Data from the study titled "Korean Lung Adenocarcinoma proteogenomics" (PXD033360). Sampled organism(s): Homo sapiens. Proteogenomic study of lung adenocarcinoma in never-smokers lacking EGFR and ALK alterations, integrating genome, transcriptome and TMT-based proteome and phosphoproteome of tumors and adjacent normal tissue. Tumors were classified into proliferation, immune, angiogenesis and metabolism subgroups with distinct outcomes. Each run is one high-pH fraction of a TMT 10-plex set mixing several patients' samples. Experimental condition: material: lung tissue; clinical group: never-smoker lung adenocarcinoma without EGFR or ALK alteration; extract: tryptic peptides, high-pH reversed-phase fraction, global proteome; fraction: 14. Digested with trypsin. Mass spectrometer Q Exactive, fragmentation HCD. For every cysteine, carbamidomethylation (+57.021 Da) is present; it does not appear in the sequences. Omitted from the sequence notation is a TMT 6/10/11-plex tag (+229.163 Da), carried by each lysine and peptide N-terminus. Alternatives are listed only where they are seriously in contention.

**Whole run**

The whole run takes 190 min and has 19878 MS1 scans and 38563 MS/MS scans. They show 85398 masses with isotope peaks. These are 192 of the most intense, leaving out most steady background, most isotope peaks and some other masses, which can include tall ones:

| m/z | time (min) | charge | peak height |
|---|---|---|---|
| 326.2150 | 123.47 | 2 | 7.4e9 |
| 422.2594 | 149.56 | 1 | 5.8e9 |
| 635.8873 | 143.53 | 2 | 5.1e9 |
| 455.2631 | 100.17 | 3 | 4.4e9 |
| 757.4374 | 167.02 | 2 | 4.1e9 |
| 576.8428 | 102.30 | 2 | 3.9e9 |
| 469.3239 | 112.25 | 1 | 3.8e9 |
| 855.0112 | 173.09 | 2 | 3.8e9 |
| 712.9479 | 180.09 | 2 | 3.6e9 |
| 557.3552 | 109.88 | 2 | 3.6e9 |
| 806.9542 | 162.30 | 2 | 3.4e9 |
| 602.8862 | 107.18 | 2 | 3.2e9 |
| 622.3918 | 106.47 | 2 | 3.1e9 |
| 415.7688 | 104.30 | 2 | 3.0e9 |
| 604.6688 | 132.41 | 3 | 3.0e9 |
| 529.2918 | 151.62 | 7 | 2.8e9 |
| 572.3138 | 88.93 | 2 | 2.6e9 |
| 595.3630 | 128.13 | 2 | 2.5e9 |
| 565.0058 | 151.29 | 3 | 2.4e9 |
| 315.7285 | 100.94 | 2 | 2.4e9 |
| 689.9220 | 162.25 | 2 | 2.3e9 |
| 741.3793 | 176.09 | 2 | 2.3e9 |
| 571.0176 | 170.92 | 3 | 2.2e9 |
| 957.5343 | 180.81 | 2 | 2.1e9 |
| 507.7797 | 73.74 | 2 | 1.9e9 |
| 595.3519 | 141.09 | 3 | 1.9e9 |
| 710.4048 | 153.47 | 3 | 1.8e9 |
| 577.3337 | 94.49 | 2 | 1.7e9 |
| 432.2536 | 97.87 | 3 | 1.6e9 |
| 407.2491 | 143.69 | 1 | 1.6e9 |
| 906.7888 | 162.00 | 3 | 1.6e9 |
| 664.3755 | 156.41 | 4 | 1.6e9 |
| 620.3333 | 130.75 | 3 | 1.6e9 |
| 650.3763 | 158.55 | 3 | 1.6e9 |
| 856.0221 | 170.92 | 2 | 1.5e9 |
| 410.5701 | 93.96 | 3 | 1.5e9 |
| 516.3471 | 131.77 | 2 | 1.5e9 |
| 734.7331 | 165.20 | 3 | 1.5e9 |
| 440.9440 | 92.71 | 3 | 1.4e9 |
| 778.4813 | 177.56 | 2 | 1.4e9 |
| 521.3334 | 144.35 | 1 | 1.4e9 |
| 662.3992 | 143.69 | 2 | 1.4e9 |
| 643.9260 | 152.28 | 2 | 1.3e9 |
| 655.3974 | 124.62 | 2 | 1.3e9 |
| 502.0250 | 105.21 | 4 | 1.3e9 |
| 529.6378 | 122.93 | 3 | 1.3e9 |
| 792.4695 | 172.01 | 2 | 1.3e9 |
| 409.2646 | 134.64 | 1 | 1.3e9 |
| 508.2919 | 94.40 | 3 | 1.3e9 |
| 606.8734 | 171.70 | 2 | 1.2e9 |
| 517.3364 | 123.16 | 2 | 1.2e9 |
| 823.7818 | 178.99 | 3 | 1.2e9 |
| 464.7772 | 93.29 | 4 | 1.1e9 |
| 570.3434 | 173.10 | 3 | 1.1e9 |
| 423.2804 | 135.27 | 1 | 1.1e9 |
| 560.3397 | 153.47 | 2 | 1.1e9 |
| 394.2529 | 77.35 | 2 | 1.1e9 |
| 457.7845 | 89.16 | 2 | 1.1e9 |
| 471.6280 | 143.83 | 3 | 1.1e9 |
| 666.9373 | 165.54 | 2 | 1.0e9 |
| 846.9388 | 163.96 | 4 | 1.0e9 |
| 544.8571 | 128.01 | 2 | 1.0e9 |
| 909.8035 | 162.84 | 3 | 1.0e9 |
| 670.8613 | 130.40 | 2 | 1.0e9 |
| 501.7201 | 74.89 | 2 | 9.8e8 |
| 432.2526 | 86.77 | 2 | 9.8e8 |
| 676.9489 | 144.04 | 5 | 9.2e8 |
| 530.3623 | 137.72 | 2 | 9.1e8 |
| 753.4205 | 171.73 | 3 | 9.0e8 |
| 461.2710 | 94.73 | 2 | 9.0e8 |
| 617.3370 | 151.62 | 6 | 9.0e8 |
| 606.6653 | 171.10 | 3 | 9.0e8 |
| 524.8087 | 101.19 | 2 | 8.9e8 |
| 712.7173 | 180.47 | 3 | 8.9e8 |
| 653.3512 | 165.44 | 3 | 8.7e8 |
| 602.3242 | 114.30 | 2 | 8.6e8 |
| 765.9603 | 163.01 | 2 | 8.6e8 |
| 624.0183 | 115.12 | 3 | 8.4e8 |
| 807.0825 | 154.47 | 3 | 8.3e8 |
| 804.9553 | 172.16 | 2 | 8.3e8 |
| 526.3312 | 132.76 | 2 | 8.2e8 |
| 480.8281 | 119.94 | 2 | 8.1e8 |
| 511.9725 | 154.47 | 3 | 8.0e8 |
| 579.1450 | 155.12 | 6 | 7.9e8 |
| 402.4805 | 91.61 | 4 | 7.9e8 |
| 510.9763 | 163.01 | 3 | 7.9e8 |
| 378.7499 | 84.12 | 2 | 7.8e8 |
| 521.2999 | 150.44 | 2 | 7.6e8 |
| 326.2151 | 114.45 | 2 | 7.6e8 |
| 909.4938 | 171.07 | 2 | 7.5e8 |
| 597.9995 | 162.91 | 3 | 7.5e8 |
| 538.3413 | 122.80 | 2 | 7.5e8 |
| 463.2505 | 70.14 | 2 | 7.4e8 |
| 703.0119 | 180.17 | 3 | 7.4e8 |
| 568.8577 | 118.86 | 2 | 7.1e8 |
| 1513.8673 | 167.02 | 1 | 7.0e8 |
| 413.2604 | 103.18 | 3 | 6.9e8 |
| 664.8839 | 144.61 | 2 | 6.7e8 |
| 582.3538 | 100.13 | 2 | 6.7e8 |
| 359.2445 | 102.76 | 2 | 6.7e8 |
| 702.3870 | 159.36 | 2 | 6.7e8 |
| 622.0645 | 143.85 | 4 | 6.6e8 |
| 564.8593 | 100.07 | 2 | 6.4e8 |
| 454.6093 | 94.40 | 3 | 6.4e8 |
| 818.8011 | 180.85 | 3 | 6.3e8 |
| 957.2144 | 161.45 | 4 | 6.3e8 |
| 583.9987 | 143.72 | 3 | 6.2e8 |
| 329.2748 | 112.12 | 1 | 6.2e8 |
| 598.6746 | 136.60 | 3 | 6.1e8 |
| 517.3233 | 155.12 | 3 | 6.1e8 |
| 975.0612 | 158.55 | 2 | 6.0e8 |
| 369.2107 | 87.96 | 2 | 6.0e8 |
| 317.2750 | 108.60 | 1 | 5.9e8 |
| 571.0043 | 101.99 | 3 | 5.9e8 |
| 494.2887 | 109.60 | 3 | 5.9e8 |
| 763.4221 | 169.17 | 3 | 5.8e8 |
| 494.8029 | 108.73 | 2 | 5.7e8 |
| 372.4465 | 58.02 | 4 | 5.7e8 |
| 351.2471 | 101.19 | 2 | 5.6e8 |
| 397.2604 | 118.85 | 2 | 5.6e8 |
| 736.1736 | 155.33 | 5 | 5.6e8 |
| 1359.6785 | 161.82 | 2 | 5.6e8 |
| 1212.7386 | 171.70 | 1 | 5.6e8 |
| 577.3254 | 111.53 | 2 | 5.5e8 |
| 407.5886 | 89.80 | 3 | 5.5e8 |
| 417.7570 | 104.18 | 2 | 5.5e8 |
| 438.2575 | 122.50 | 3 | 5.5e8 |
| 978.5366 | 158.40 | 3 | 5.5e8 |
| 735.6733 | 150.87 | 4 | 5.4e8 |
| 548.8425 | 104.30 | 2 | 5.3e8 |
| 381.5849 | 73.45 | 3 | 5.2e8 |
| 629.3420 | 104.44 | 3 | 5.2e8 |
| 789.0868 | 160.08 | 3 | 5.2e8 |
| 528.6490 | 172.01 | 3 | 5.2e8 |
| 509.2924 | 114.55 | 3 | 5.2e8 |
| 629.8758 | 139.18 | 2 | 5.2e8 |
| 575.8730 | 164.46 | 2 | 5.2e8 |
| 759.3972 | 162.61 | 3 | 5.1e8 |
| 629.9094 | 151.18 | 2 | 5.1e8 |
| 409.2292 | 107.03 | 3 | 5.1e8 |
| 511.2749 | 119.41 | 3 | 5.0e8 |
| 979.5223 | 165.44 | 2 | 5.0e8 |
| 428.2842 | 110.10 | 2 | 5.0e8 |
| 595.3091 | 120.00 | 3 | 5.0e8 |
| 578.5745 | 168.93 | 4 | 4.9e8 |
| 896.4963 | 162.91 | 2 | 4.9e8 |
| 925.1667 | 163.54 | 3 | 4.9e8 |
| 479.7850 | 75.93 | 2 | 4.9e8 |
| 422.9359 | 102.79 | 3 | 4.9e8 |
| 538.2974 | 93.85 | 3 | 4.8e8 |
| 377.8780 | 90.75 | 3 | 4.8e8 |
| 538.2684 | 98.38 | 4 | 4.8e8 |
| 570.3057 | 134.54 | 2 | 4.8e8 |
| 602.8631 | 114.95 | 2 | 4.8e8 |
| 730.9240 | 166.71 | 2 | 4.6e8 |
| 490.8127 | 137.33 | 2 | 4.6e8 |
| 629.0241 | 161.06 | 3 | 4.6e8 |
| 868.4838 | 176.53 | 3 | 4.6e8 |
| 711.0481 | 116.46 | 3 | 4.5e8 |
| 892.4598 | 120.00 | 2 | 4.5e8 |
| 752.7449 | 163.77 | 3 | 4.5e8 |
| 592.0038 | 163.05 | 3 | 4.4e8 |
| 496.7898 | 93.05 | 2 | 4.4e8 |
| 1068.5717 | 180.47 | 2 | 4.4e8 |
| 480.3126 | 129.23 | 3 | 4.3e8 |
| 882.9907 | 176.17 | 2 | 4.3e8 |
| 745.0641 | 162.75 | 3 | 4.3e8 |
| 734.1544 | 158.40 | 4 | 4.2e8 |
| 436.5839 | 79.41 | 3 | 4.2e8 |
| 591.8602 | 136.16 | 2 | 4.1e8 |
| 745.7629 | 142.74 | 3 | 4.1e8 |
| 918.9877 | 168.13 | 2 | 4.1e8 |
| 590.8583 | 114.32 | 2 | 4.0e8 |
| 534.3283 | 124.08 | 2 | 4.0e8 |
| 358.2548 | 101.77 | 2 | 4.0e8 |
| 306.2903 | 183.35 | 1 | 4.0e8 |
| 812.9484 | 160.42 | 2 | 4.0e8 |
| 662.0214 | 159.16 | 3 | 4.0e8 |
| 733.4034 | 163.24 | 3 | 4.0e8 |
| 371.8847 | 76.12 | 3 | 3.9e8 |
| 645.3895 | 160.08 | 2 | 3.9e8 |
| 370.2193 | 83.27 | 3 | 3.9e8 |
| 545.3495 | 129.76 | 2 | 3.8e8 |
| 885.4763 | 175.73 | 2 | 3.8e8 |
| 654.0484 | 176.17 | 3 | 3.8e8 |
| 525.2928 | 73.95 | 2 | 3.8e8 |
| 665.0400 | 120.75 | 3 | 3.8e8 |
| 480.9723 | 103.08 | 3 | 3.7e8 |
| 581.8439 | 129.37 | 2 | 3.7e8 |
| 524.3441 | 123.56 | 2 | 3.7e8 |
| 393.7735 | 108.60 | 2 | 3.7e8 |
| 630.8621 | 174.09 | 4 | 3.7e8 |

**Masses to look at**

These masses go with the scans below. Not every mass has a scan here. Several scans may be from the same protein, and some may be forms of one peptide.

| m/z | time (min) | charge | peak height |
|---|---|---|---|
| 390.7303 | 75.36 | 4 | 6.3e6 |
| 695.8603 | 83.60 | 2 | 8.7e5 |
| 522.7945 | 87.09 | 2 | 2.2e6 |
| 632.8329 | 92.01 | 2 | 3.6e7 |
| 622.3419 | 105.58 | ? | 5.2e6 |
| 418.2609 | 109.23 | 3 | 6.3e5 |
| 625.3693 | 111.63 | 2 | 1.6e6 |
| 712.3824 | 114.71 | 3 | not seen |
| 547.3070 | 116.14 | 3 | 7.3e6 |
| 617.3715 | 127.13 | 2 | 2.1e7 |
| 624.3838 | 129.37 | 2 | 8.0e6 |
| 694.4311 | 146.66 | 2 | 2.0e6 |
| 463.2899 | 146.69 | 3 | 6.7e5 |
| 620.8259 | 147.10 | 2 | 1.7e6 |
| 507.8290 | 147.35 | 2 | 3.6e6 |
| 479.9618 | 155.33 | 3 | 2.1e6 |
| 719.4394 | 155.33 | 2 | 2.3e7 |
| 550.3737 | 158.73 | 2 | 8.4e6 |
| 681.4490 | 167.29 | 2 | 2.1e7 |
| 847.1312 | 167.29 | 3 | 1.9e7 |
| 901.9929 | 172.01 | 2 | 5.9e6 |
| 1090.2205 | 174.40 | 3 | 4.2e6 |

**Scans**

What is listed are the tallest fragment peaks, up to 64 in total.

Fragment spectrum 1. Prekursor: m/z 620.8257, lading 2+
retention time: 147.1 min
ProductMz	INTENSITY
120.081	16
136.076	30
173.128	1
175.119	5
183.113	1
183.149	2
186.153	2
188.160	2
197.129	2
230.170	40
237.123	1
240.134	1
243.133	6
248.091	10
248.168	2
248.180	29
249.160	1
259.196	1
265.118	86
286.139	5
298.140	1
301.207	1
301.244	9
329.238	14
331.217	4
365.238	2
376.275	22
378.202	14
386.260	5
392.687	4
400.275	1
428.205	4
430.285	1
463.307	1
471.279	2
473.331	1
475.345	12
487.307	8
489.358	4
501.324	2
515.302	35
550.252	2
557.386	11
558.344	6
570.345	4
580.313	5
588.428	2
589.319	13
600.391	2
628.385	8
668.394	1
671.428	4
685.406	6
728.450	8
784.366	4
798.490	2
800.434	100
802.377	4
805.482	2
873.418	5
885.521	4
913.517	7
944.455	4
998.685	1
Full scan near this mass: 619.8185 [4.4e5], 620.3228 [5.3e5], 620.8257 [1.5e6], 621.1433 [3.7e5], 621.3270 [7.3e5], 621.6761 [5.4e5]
What each peak is: no assignments
Peptide: no peptide assigned

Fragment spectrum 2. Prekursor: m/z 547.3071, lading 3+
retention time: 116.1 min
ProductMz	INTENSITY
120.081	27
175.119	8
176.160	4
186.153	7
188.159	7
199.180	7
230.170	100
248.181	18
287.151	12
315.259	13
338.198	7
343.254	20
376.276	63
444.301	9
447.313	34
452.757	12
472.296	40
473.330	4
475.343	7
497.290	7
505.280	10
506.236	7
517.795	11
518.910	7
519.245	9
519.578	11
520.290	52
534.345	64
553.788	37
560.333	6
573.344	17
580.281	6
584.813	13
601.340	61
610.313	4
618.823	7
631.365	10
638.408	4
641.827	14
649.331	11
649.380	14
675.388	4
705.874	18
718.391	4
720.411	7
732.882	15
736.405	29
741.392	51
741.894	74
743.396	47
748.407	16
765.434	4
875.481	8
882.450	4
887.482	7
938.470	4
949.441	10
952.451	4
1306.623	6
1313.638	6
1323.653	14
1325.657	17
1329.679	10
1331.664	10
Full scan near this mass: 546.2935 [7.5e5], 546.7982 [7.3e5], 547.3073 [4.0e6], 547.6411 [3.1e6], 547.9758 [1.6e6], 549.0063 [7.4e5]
What each peak is: 120.081 imm(F) | 230.170 cleaved tag | 315.259 a1 | 343.254 b1 | 376.276 y1 | 444.301 a2 | 447.313 y2 | 452.757 b5++ | 472.296 b2 | 506.236 int FRSD | 520.290 y7++ | 534.345 y3 | 553.788 b7++ | 573.344 a3 | 584.813 y8++ | 601.340 b3 | 631.365 y4-H2O | 649.331 y9++ | 718.391 y5-H2O | 720.411 a4 | 736.405 y5 | 748.407 b4 | 875.481 y6-NH3 | 887.482 b5-NH3
Peptide: LEEFRSDSAK (0.99)
Protein: Torsin-1A-interacting protein 1 (TOR1AIP1, Q5JTV8)

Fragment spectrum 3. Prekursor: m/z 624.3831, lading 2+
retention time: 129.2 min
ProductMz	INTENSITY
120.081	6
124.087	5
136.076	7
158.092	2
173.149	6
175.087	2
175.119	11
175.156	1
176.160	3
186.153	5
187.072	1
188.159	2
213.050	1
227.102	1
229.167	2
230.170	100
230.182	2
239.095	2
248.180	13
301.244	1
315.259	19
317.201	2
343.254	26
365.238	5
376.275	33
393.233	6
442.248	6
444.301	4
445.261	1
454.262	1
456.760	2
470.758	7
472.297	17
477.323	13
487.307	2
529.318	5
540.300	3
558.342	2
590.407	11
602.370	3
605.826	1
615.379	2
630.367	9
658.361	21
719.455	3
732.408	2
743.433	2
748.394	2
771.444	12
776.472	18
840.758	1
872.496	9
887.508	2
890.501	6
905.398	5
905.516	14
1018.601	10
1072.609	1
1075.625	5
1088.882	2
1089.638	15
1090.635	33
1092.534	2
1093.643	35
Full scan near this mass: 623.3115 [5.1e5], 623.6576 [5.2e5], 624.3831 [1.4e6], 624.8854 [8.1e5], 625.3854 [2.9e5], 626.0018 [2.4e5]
What each peak is: 230.170 cleaved tag | 315.259 a1 | 343.254 b1 | 376.275 y1 | 444.301 a2 | 472.297 b2 | 477.323 y2 | 529.318 b3 | 590.407 y3 | 615.379 prec-H2O++ | 630.367 a4 | 658.361 b4 | 719.455 y4 | 771.444 b5 | 776.472 y5 | 872.496 b6 | 887.508 y6-H2O | 905.516 y6
Peptide: LEGELTK (0.99)
Protein: Spliceosome associated factor 3, U4/U6 recycling protein (SART3, Q15020)

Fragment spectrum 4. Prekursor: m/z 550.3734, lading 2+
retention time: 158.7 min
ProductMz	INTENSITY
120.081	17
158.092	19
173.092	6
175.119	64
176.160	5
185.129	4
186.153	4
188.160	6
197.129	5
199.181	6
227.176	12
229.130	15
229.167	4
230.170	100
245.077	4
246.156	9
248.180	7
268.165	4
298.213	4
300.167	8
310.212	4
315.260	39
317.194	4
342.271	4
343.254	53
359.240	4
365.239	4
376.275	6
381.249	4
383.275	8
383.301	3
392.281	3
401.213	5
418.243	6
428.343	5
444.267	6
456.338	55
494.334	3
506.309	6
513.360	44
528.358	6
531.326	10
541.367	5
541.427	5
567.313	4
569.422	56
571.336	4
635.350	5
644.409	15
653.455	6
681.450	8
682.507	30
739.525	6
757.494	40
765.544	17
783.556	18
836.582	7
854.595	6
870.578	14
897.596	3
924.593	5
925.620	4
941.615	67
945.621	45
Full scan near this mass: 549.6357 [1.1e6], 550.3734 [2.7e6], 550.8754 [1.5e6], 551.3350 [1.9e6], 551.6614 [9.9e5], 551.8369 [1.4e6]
What each peak is: 158.092 y1-NH3 | 173.092 int TA | 175.119 y1 | 199.181 int LL-CO | 227.176 int LL | 229.130 y2-NH3 | 230.170 cleaved tag | 246.156 y2 | 300.167 y3-NH3 | 315.260 a1 | 317.194 y3 | 343.254 b1 | 401.213 y4-NH3 | 418.243 y4 | 428.343 a2 | 456.338 b2 | 531.326 y5 | 541.367 prec-H2O++ | 541.427 a3 | 569.422 b3 | 644.409 y6 | 682.507 b4 | 757.494 y7 | 765.544 b5-H2O | 783.556 b5 | 836.582 b6-H2O | 854.595 b6 | 925.620 b7
Peptide: ILLLTAAR (0.99)
Protein: Torsin-1A-interacting protein 1 (TOR1AIP1, Q5JTV8)

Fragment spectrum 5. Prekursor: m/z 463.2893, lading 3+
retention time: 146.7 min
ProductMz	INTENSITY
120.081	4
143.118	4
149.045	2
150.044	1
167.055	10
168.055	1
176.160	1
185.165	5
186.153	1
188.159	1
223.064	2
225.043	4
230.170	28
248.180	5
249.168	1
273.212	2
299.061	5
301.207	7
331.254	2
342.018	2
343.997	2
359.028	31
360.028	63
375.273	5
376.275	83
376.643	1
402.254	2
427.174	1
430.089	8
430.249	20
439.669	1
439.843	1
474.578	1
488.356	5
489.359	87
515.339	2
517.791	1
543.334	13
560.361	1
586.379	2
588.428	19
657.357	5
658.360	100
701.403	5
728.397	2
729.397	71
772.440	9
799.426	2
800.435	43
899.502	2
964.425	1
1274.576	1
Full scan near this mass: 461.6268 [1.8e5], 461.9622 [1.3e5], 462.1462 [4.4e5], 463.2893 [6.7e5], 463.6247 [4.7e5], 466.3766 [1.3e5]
What each peak is: 230.170 cleaved tag | 273.212 a1 | 301.207 b1 | 376.275 y1 | 402.254 a2 | 430.249 b2 | 489.359 y2 | 515.339 a3 | 543.334 b3 | 588.428 y3 | 658.360 b4 | 701.403 a5 | 729.397 b5 | 772.440 a6 | 800.435 b6 | 899.502 b7
Peptide: AELDAAVLK (0.99)
Protein: Putative GTP-binding protein 6 (GTPBP6, O43824)

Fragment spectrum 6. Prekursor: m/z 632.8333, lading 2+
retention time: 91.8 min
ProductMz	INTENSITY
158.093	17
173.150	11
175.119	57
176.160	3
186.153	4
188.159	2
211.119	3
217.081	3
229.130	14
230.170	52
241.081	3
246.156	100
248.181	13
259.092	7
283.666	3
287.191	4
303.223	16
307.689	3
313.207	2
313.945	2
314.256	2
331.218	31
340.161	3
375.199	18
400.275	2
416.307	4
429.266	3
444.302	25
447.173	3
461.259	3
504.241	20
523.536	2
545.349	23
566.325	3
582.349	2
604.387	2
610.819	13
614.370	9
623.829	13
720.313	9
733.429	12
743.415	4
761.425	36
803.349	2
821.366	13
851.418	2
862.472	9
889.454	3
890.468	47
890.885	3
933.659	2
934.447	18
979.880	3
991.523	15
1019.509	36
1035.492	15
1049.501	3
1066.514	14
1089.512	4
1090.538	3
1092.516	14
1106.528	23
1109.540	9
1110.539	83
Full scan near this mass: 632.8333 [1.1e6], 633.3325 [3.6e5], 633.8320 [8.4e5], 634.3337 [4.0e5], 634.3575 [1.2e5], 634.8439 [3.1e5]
What each peak is: 158.093 y1-NH3 | 175.119 y1 | 217.081 int SE | 229.130 y2-NH3 | 230.170 cleaved tag | 241.081 int EE-H2O | 246.156 y2 | 259.092 int EE | 303.223 a1 | 331.218 b1 | 375.199 y3 | 416.307 a2 | 444.302 b2 | 447.173 int TSEE | 504.241 y4 | 545.349 b3 | 614.370 b4-H2O | 623.829 prec-H2O++ | 720.313 y6 | 733.429 a5 | 743.415 b5-H2O | 761.425 b5 | 803.349 y7-H2O | 821.366 y7 | 862.472 a6 | 890.468 b6 | 934.447 y8 | 1019.509 b7 | 1090.538 b8
Peptide: TLTSEEEAR (0.99)
Protein: L-lactate dehydrogenase A chain (LDHA, P00338)

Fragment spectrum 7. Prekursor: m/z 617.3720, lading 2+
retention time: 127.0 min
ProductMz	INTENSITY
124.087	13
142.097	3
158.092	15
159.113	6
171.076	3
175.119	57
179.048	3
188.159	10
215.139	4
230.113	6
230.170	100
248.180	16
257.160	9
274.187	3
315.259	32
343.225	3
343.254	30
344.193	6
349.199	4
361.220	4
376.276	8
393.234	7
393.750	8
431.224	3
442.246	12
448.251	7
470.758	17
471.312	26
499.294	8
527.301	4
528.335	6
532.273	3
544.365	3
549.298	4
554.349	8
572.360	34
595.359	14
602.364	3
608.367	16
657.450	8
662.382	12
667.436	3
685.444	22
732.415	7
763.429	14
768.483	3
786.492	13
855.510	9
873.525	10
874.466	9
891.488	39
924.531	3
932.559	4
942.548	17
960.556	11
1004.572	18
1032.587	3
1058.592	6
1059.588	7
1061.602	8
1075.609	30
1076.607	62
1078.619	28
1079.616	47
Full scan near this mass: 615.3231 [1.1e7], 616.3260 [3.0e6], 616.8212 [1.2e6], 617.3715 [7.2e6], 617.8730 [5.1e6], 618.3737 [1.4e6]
What each peak is: 158.092 y1-NH3 | 175.119 y1 | 215.139 int TL | 230.113 int QT | 230.170 cleaved tag | 257.160 y2-NH3 | 274.187 y2 | 315.259 a1 | 343.254 b1 | 344.193 y3-NH3 | 361.220 y3 | 431.224 y4-NH3 | 448.251 y4 | 471.312 b2 | 532.273 y5-NH3 | 544.365 a3 | 549.298 y5 | 554.349 b3-H2O | 572.360 b3 | 608.367 prec-H2O++ | 657.450 a4 | 662.382 y6 | 667.436 b4-H2O | 685.444 b4 | 763.429 y7 | 768.483 b5-H2O | 786.492 b5 | 855.510 b6-H2O | 873.525 b6 | 874.466 y8-NH3 | 891.488 y8 | 932.559 a7 | 942.548 b7-H2O | 960.556 b7
Peptide: IQTLTSSVR (0.99)
Protein: NADPH--cytochrome P450 reductase (POR, P16435)

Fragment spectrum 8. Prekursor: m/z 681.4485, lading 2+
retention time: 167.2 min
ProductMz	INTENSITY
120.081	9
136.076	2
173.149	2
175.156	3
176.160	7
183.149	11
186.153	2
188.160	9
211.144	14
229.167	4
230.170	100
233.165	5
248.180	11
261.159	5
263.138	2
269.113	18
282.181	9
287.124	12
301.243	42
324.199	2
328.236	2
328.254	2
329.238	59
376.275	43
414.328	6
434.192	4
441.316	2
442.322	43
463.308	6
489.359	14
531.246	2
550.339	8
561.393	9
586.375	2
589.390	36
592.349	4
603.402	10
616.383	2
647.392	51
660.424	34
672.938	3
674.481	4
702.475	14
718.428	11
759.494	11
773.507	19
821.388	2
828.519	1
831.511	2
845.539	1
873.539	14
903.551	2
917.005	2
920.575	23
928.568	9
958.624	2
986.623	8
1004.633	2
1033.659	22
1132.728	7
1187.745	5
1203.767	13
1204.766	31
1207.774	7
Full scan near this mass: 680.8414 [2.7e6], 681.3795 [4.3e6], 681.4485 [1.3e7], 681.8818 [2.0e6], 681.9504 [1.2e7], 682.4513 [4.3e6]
What each peak is: 120.081 imm(F) | 230.170 cleaved tag | 233.165 int LF-CO | 261.159 int LF | 301.243 a1 | 329.238 b1 | 376.275 y1 | 414.328 a2 | 442.322 b2 | 489.359 y2 | 561.393 a3 | 586.375 y3-NH3 | 589.390 b3 | 603.402 y3 | 660.424 y4 | 672.938 prec-NH3++ | 674.481 a4 | 702.475 b4 | 759.494 b5 | 773.507 y5 | 845.539 a6 | 873.539 b6 | 903.551 y6-NH3 | 920.575 y6 | 958.624 a7 | 986.623 b7 | 1033.659 y7
Peptide: VLFLGNLK (0.99)
Protein: Coronin-2A (CORO2A, Q92828)

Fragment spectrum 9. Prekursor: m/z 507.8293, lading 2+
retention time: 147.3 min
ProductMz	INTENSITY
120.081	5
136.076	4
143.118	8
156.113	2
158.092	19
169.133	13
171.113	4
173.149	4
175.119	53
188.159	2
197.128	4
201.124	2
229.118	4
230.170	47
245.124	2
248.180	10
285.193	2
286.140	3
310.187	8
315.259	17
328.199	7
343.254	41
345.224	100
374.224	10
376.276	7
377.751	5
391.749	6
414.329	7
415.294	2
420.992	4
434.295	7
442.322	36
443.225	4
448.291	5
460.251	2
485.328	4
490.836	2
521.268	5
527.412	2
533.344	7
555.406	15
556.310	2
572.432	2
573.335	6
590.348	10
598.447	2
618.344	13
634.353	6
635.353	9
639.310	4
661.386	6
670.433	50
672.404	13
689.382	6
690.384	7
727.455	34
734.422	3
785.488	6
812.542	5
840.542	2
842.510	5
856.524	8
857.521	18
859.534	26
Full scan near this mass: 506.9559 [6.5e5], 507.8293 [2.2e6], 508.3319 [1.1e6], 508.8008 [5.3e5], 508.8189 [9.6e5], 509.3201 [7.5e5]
What each peak is: 143.118 int GL-CO | 158.092 y1-NH3 | 171.113 int GL | 175.119 y1 | 201.124 int ID-CO | 229.118 int ID | 230.170 cleaved tag | 286.140 int IDG | 315.259 a1 | 328.199 y3-NH3 | 343.254 b1 | 345.224 y3 | 414.329 a2 | 442.322 b2 | 443.225 y4-NH3 | 460.251 y4 | 527.412 a3 | 555.406 b3 | 556.310 y5-NH3 | 573.335 y5 | 670.433 b4 | 672.404 y6 | 727.455 b5 | 812.542 a6 | 840.542 b6
Peptide: LVIDGLR (0.90) or IVIDGLR (0.10)
Mass alone cannot separate the I and L versions.
Protein: Laminin subunit alpha-4 (LAMA4, Q16363) (or a close relative)

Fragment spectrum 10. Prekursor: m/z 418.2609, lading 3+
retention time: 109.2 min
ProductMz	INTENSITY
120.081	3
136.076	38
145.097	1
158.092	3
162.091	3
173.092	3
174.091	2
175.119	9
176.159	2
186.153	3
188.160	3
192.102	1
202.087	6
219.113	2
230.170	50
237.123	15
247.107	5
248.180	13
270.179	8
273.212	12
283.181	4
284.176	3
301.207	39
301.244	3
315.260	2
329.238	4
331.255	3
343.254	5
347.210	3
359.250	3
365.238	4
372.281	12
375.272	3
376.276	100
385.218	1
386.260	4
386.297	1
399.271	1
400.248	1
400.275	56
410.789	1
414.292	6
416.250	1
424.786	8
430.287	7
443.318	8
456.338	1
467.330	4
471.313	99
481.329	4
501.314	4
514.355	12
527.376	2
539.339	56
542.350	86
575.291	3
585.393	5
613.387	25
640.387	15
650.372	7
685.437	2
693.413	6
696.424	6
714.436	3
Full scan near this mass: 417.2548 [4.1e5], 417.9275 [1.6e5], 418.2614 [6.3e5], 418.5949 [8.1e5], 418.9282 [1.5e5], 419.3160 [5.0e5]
What each peak is: 136.076 imm(Y) | 145.097 int AT-CO | 173.092 int AT | 230.170 cleaved tag | 273.212 a1 | 301.207 b1 | 347.210 y4-H2O++ | 359.250 y1-NH3 | 372.281 a2 | 376.276 y1 | 400.275 b2 | 443.318 a3 | 471.313 b3 | 514.355 a4 | 539.339 y2 | 542.350 b4 | 585.393 a5 | 613.387 b5 | 640.387 y3 | 693.413 y4-H2O | 696.424 b6-H2O | 714.436 b6
Peptide: AVAAATYK (0.99)
Protein: Spliceosome associated factor 3, U4/U6 recycling protein (SART3, Q15020)

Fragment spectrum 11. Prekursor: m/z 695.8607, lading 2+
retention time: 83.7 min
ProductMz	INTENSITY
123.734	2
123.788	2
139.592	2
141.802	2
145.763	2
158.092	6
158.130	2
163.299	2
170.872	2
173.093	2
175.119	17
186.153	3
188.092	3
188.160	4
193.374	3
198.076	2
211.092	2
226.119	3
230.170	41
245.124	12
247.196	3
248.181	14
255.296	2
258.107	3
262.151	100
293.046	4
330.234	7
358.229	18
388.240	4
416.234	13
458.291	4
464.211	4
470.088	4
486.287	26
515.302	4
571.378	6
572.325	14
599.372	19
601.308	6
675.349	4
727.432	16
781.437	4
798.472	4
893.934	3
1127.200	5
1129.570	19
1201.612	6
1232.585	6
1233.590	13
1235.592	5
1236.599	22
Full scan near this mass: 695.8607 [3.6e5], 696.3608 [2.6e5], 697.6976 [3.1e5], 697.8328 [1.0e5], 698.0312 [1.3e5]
What each peak is: 158.092 y1-NH3 | 175.119 y1 | 230.170 cleaved tag | 245.124 y2-NH3 | 262.151 y2 | 330.234 a1 | 358.229 b1 | 458.291 a2 | 464.211 y4 | 486.287 b2 | 571.378 a3 | 599.372 b3 | 727.432 b4 | 781.437 b5-NH3 | 798.472 b5 | 1129.570 b8
Peptide: QQLQAESDSR (0.99)
Protein: Ras-related protein Rab-44 (RAB44, Q7Z6P3)

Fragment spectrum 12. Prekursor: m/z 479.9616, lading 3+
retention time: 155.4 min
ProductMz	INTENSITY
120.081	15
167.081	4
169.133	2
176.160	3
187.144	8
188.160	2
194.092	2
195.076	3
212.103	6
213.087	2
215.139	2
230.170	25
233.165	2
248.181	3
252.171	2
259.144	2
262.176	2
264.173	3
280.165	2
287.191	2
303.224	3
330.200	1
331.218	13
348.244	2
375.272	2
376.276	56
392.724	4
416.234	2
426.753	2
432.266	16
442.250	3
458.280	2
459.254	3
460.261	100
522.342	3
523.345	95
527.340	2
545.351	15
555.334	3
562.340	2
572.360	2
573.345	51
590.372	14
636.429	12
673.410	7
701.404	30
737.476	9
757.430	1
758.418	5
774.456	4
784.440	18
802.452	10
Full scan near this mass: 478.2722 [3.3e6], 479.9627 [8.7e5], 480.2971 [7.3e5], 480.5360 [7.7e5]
What each peak is: 120.081 imm(F) | 187.144 int TL-CO | 215.139 int TL | 230.170 cleaved tag | 262.176 y2++ | 303.224 a1 | 331.218 b1 | 376.276 y1 | 432.266 a2 | 442.250 b2-H2O | 460.261 b2 | 523.345 y2 | 545.351 a3 | 555.334 b3-H2O | 573.345 b3 | 636.429 y3 | 673.410 a4 | 701.404 b4 | 737.476 y4 | 774.456 a5 | 784.440 b5-H2O | 802.452 b5
Peptide: TEIQTLFK (0.99)
Protein: ADP-ribosylation factor GTPase-activating protein 2 (ARFGAP2, Q8N6H7)

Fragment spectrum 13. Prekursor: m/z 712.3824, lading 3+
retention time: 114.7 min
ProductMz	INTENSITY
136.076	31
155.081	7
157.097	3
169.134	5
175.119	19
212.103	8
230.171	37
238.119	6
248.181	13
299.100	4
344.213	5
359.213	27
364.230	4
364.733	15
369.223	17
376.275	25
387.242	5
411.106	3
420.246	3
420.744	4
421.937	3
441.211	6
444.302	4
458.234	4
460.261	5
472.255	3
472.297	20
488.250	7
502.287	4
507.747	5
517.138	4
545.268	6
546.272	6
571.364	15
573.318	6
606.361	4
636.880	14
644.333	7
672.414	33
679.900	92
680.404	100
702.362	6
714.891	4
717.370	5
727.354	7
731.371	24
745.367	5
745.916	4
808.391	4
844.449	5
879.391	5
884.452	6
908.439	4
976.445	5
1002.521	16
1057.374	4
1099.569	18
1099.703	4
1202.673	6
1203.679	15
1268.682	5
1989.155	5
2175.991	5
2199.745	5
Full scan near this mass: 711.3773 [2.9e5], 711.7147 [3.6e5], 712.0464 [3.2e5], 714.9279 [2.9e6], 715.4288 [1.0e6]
What each peak is: no assignments
Peptide: none found

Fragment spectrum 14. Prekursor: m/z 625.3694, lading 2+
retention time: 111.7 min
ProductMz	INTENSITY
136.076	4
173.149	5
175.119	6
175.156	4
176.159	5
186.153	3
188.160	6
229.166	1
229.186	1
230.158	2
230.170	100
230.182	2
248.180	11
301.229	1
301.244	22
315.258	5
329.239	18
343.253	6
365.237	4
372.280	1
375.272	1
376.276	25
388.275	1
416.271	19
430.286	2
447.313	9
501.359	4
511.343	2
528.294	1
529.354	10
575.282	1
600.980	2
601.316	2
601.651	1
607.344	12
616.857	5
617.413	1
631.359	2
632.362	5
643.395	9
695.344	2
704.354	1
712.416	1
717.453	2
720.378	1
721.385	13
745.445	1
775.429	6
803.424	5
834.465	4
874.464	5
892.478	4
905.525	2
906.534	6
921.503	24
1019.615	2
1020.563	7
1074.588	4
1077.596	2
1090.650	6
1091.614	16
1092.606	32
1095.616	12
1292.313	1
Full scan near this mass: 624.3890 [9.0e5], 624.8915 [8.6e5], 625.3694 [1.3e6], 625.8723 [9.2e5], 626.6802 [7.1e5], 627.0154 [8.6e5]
What each peak is: 230.170 cleaved tag | 301.244 a1 | 329.239 b1 | 376.276 y1 | 388.275 a2 | 416.271 b2 | 430.286 y2-NH3 | 447.313 y2 | 501.359 a3 | 511.343 b3-H2O | 529.354 b3 | 607.344 y3 | 616.857 prec-NH3++ | 643.395 b4 | 704.354 y4-NH3 | 721.385 y4 | 775.429 a5 | 803.424 b5 | 834.465 y5 | 874.464 b6 | 921.503 y6
Peptide: VSINCAK (0.99)
Protein: Oxysterol-binding protein-related protein 10 (OSBPL10, Q9BXB5)

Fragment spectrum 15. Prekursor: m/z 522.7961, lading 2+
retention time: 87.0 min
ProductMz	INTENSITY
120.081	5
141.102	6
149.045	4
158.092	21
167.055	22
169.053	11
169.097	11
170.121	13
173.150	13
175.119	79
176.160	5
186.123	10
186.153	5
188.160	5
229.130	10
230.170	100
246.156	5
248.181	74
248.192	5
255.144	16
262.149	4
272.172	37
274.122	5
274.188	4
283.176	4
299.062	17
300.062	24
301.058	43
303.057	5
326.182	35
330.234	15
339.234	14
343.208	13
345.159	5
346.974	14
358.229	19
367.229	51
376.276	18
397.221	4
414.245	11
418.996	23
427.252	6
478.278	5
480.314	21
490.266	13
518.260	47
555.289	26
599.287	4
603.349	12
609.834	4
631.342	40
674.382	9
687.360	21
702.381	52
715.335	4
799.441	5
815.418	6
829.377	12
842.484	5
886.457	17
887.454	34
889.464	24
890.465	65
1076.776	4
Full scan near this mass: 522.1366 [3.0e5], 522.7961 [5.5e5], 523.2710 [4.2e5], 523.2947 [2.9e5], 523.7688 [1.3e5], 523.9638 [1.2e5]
What each peak is: 158.092 y1-NH3 | 175.119 y1 | 229.130 y2-NH3 | 230.170 cleaved tag | 246.156 y2 | 326.182 y3-NH3 | 330.234 a1 | 343.208 y3 | 345.159 int CLA | 358.229 b1 | 397.221 y4-NH3 | 414.245 y4 | 490.266 a2 | 518.260 b2 | 603.349 a3 | 631.342 b3 | 674.382 a4 | 687.360 y6 | 702.381 b4 | 799.441 b5
Peptide: QCLAPAR (0.99)
Protein: ATP-binding cassette sub-family D member 1 (ABCD1, P33897)

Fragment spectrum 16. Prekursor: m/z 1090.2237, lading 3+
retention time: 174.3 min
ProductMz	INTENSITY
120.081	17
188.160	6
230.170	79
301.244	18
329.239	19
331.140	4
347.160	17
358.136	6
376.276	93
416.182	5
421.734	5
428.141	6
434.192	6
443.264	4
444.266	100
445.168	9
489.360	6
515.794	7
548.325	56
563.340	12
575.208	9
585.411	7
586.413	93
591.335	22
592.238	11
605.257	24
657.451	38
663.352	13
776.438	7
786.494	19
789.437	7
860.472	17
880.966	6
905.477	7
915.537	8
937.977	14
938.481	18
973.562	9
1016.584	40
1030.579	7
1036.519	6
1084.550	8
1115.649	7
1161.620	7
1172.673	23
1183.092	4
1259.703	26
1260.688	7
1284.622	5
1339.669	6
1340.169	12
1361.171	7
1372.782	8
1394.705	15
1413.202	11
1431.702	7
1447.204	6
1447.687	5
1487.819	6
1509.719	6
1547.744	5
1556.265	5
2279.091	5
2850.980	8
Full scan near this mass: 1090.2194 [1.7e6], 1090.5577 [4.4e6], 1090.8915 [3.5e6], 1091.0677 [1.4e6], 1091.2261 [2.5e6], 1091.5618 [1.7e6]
What each peak is: 120.081 imm(F) | 230.170 cleaved tag | 301.244 a1 | 329.239 b1 | 376.276 y1 | 444.266 b2 | 548.325 y3 | 563.340 a3 | 591.335 b3 | 663.352 y4 | 776.438 y5 | 789.437 b5 | 860.472 b6 | 905.477 y6 | 937.977 b15++ | 938.481 b15++ M+1 | 973.562 b7 | 1030.579 b8 | 1036.519 y7 | 1084.550 prec-NH3+++ | 1161.620 b9 | 1260.688 b10 | 1339.669 y23++ | 1340.169 y23++ M+1 | 1361.171 b23++ | 1394.705 y11 | 1413.202 y24++ | 1447.204 b25++ | 1509.719 y12 | 2279.091 y19-NH3
Peptide: VDFPTAIGMVVERDDGSTLMEIDGDK (0.99)
Protein: Actin-like protein 6A (ACTL6A, O96019)

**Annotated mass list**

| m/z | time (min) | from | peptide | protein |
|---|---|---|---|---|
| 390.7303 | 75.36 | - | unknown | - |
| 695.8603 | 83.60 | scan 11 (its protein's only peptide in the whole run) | QQLQAESDSR | RAB44 (rests on one peptide) |
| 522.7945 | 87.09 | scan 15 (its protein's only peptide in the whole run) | QCLAPAR | ABCD1 (rests on one peptide) |
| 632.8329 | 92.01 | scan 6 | TLTSEEEAR | LDHA |
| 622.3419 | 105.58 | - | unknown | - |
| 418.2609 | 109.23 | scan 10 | AVAAATYK | SART3 |
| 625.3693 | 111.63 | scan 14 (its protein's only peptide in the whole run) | VSINCAK | OSBPL10 (rests on one peptide) |
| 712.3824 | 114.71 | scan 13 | unknown | - |
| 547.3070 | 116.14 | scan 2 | LEEFRSDSAK | TOR1AIP1 |
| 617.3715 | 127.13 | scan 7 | IQTLTSSVR | POR |
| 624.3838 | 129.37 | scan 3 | LEGELTK | SART3 |
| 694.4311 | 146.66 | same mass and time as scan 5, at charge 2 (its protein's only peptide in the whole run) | AELDAAVLK | GTPBP6 (rests on one peptide) |
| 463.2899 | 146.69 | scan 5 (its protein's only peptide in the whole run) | AELDAAVLK | GTPBP6 (rests on one peptide) |
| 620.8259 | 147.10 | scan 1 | unknown | - |
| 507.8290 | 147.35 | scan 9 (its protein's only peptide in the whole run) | LVIDGLR | LAMA4 (or a close relative) (rests on one peptide) |
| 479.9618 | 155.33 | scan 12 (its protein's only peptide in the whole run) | TEIQTLFK | ARFGAP2 (rests on one peptide) |
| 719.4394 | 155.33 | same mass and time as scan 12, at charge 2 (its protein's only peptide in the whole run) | TEIQTLFK | ARFGAP2 (rests on one peptide) |
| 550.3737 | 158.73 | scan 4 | ILLLTAAR | TOR1AIP1 |
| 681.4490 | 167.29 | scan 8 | VLFLGNLK | CORO2A |
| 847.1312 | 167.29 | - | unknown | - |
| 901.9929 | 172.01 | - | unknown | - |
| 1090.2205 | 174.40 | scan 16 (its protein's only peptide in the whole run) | VDFPTAIGMVVERDDGSTLMEIDGDK | ACTL6A (rests on one peptide) |

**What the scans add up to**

- Scans 2 and 4: 2 peptides of Torsin-1A-interacting protein 1 (TOR1AIP1, Q5JTV8). These scans cover residues 87-96 and 409-416 of its 583 residues.
- Scans 3 and 10: 2 peptides of Spliceosome associated factor 3, U4/U6 recycling protein (SART3, Q15020). These scans cover residues 42-49 and 124-130 of its 963 residues.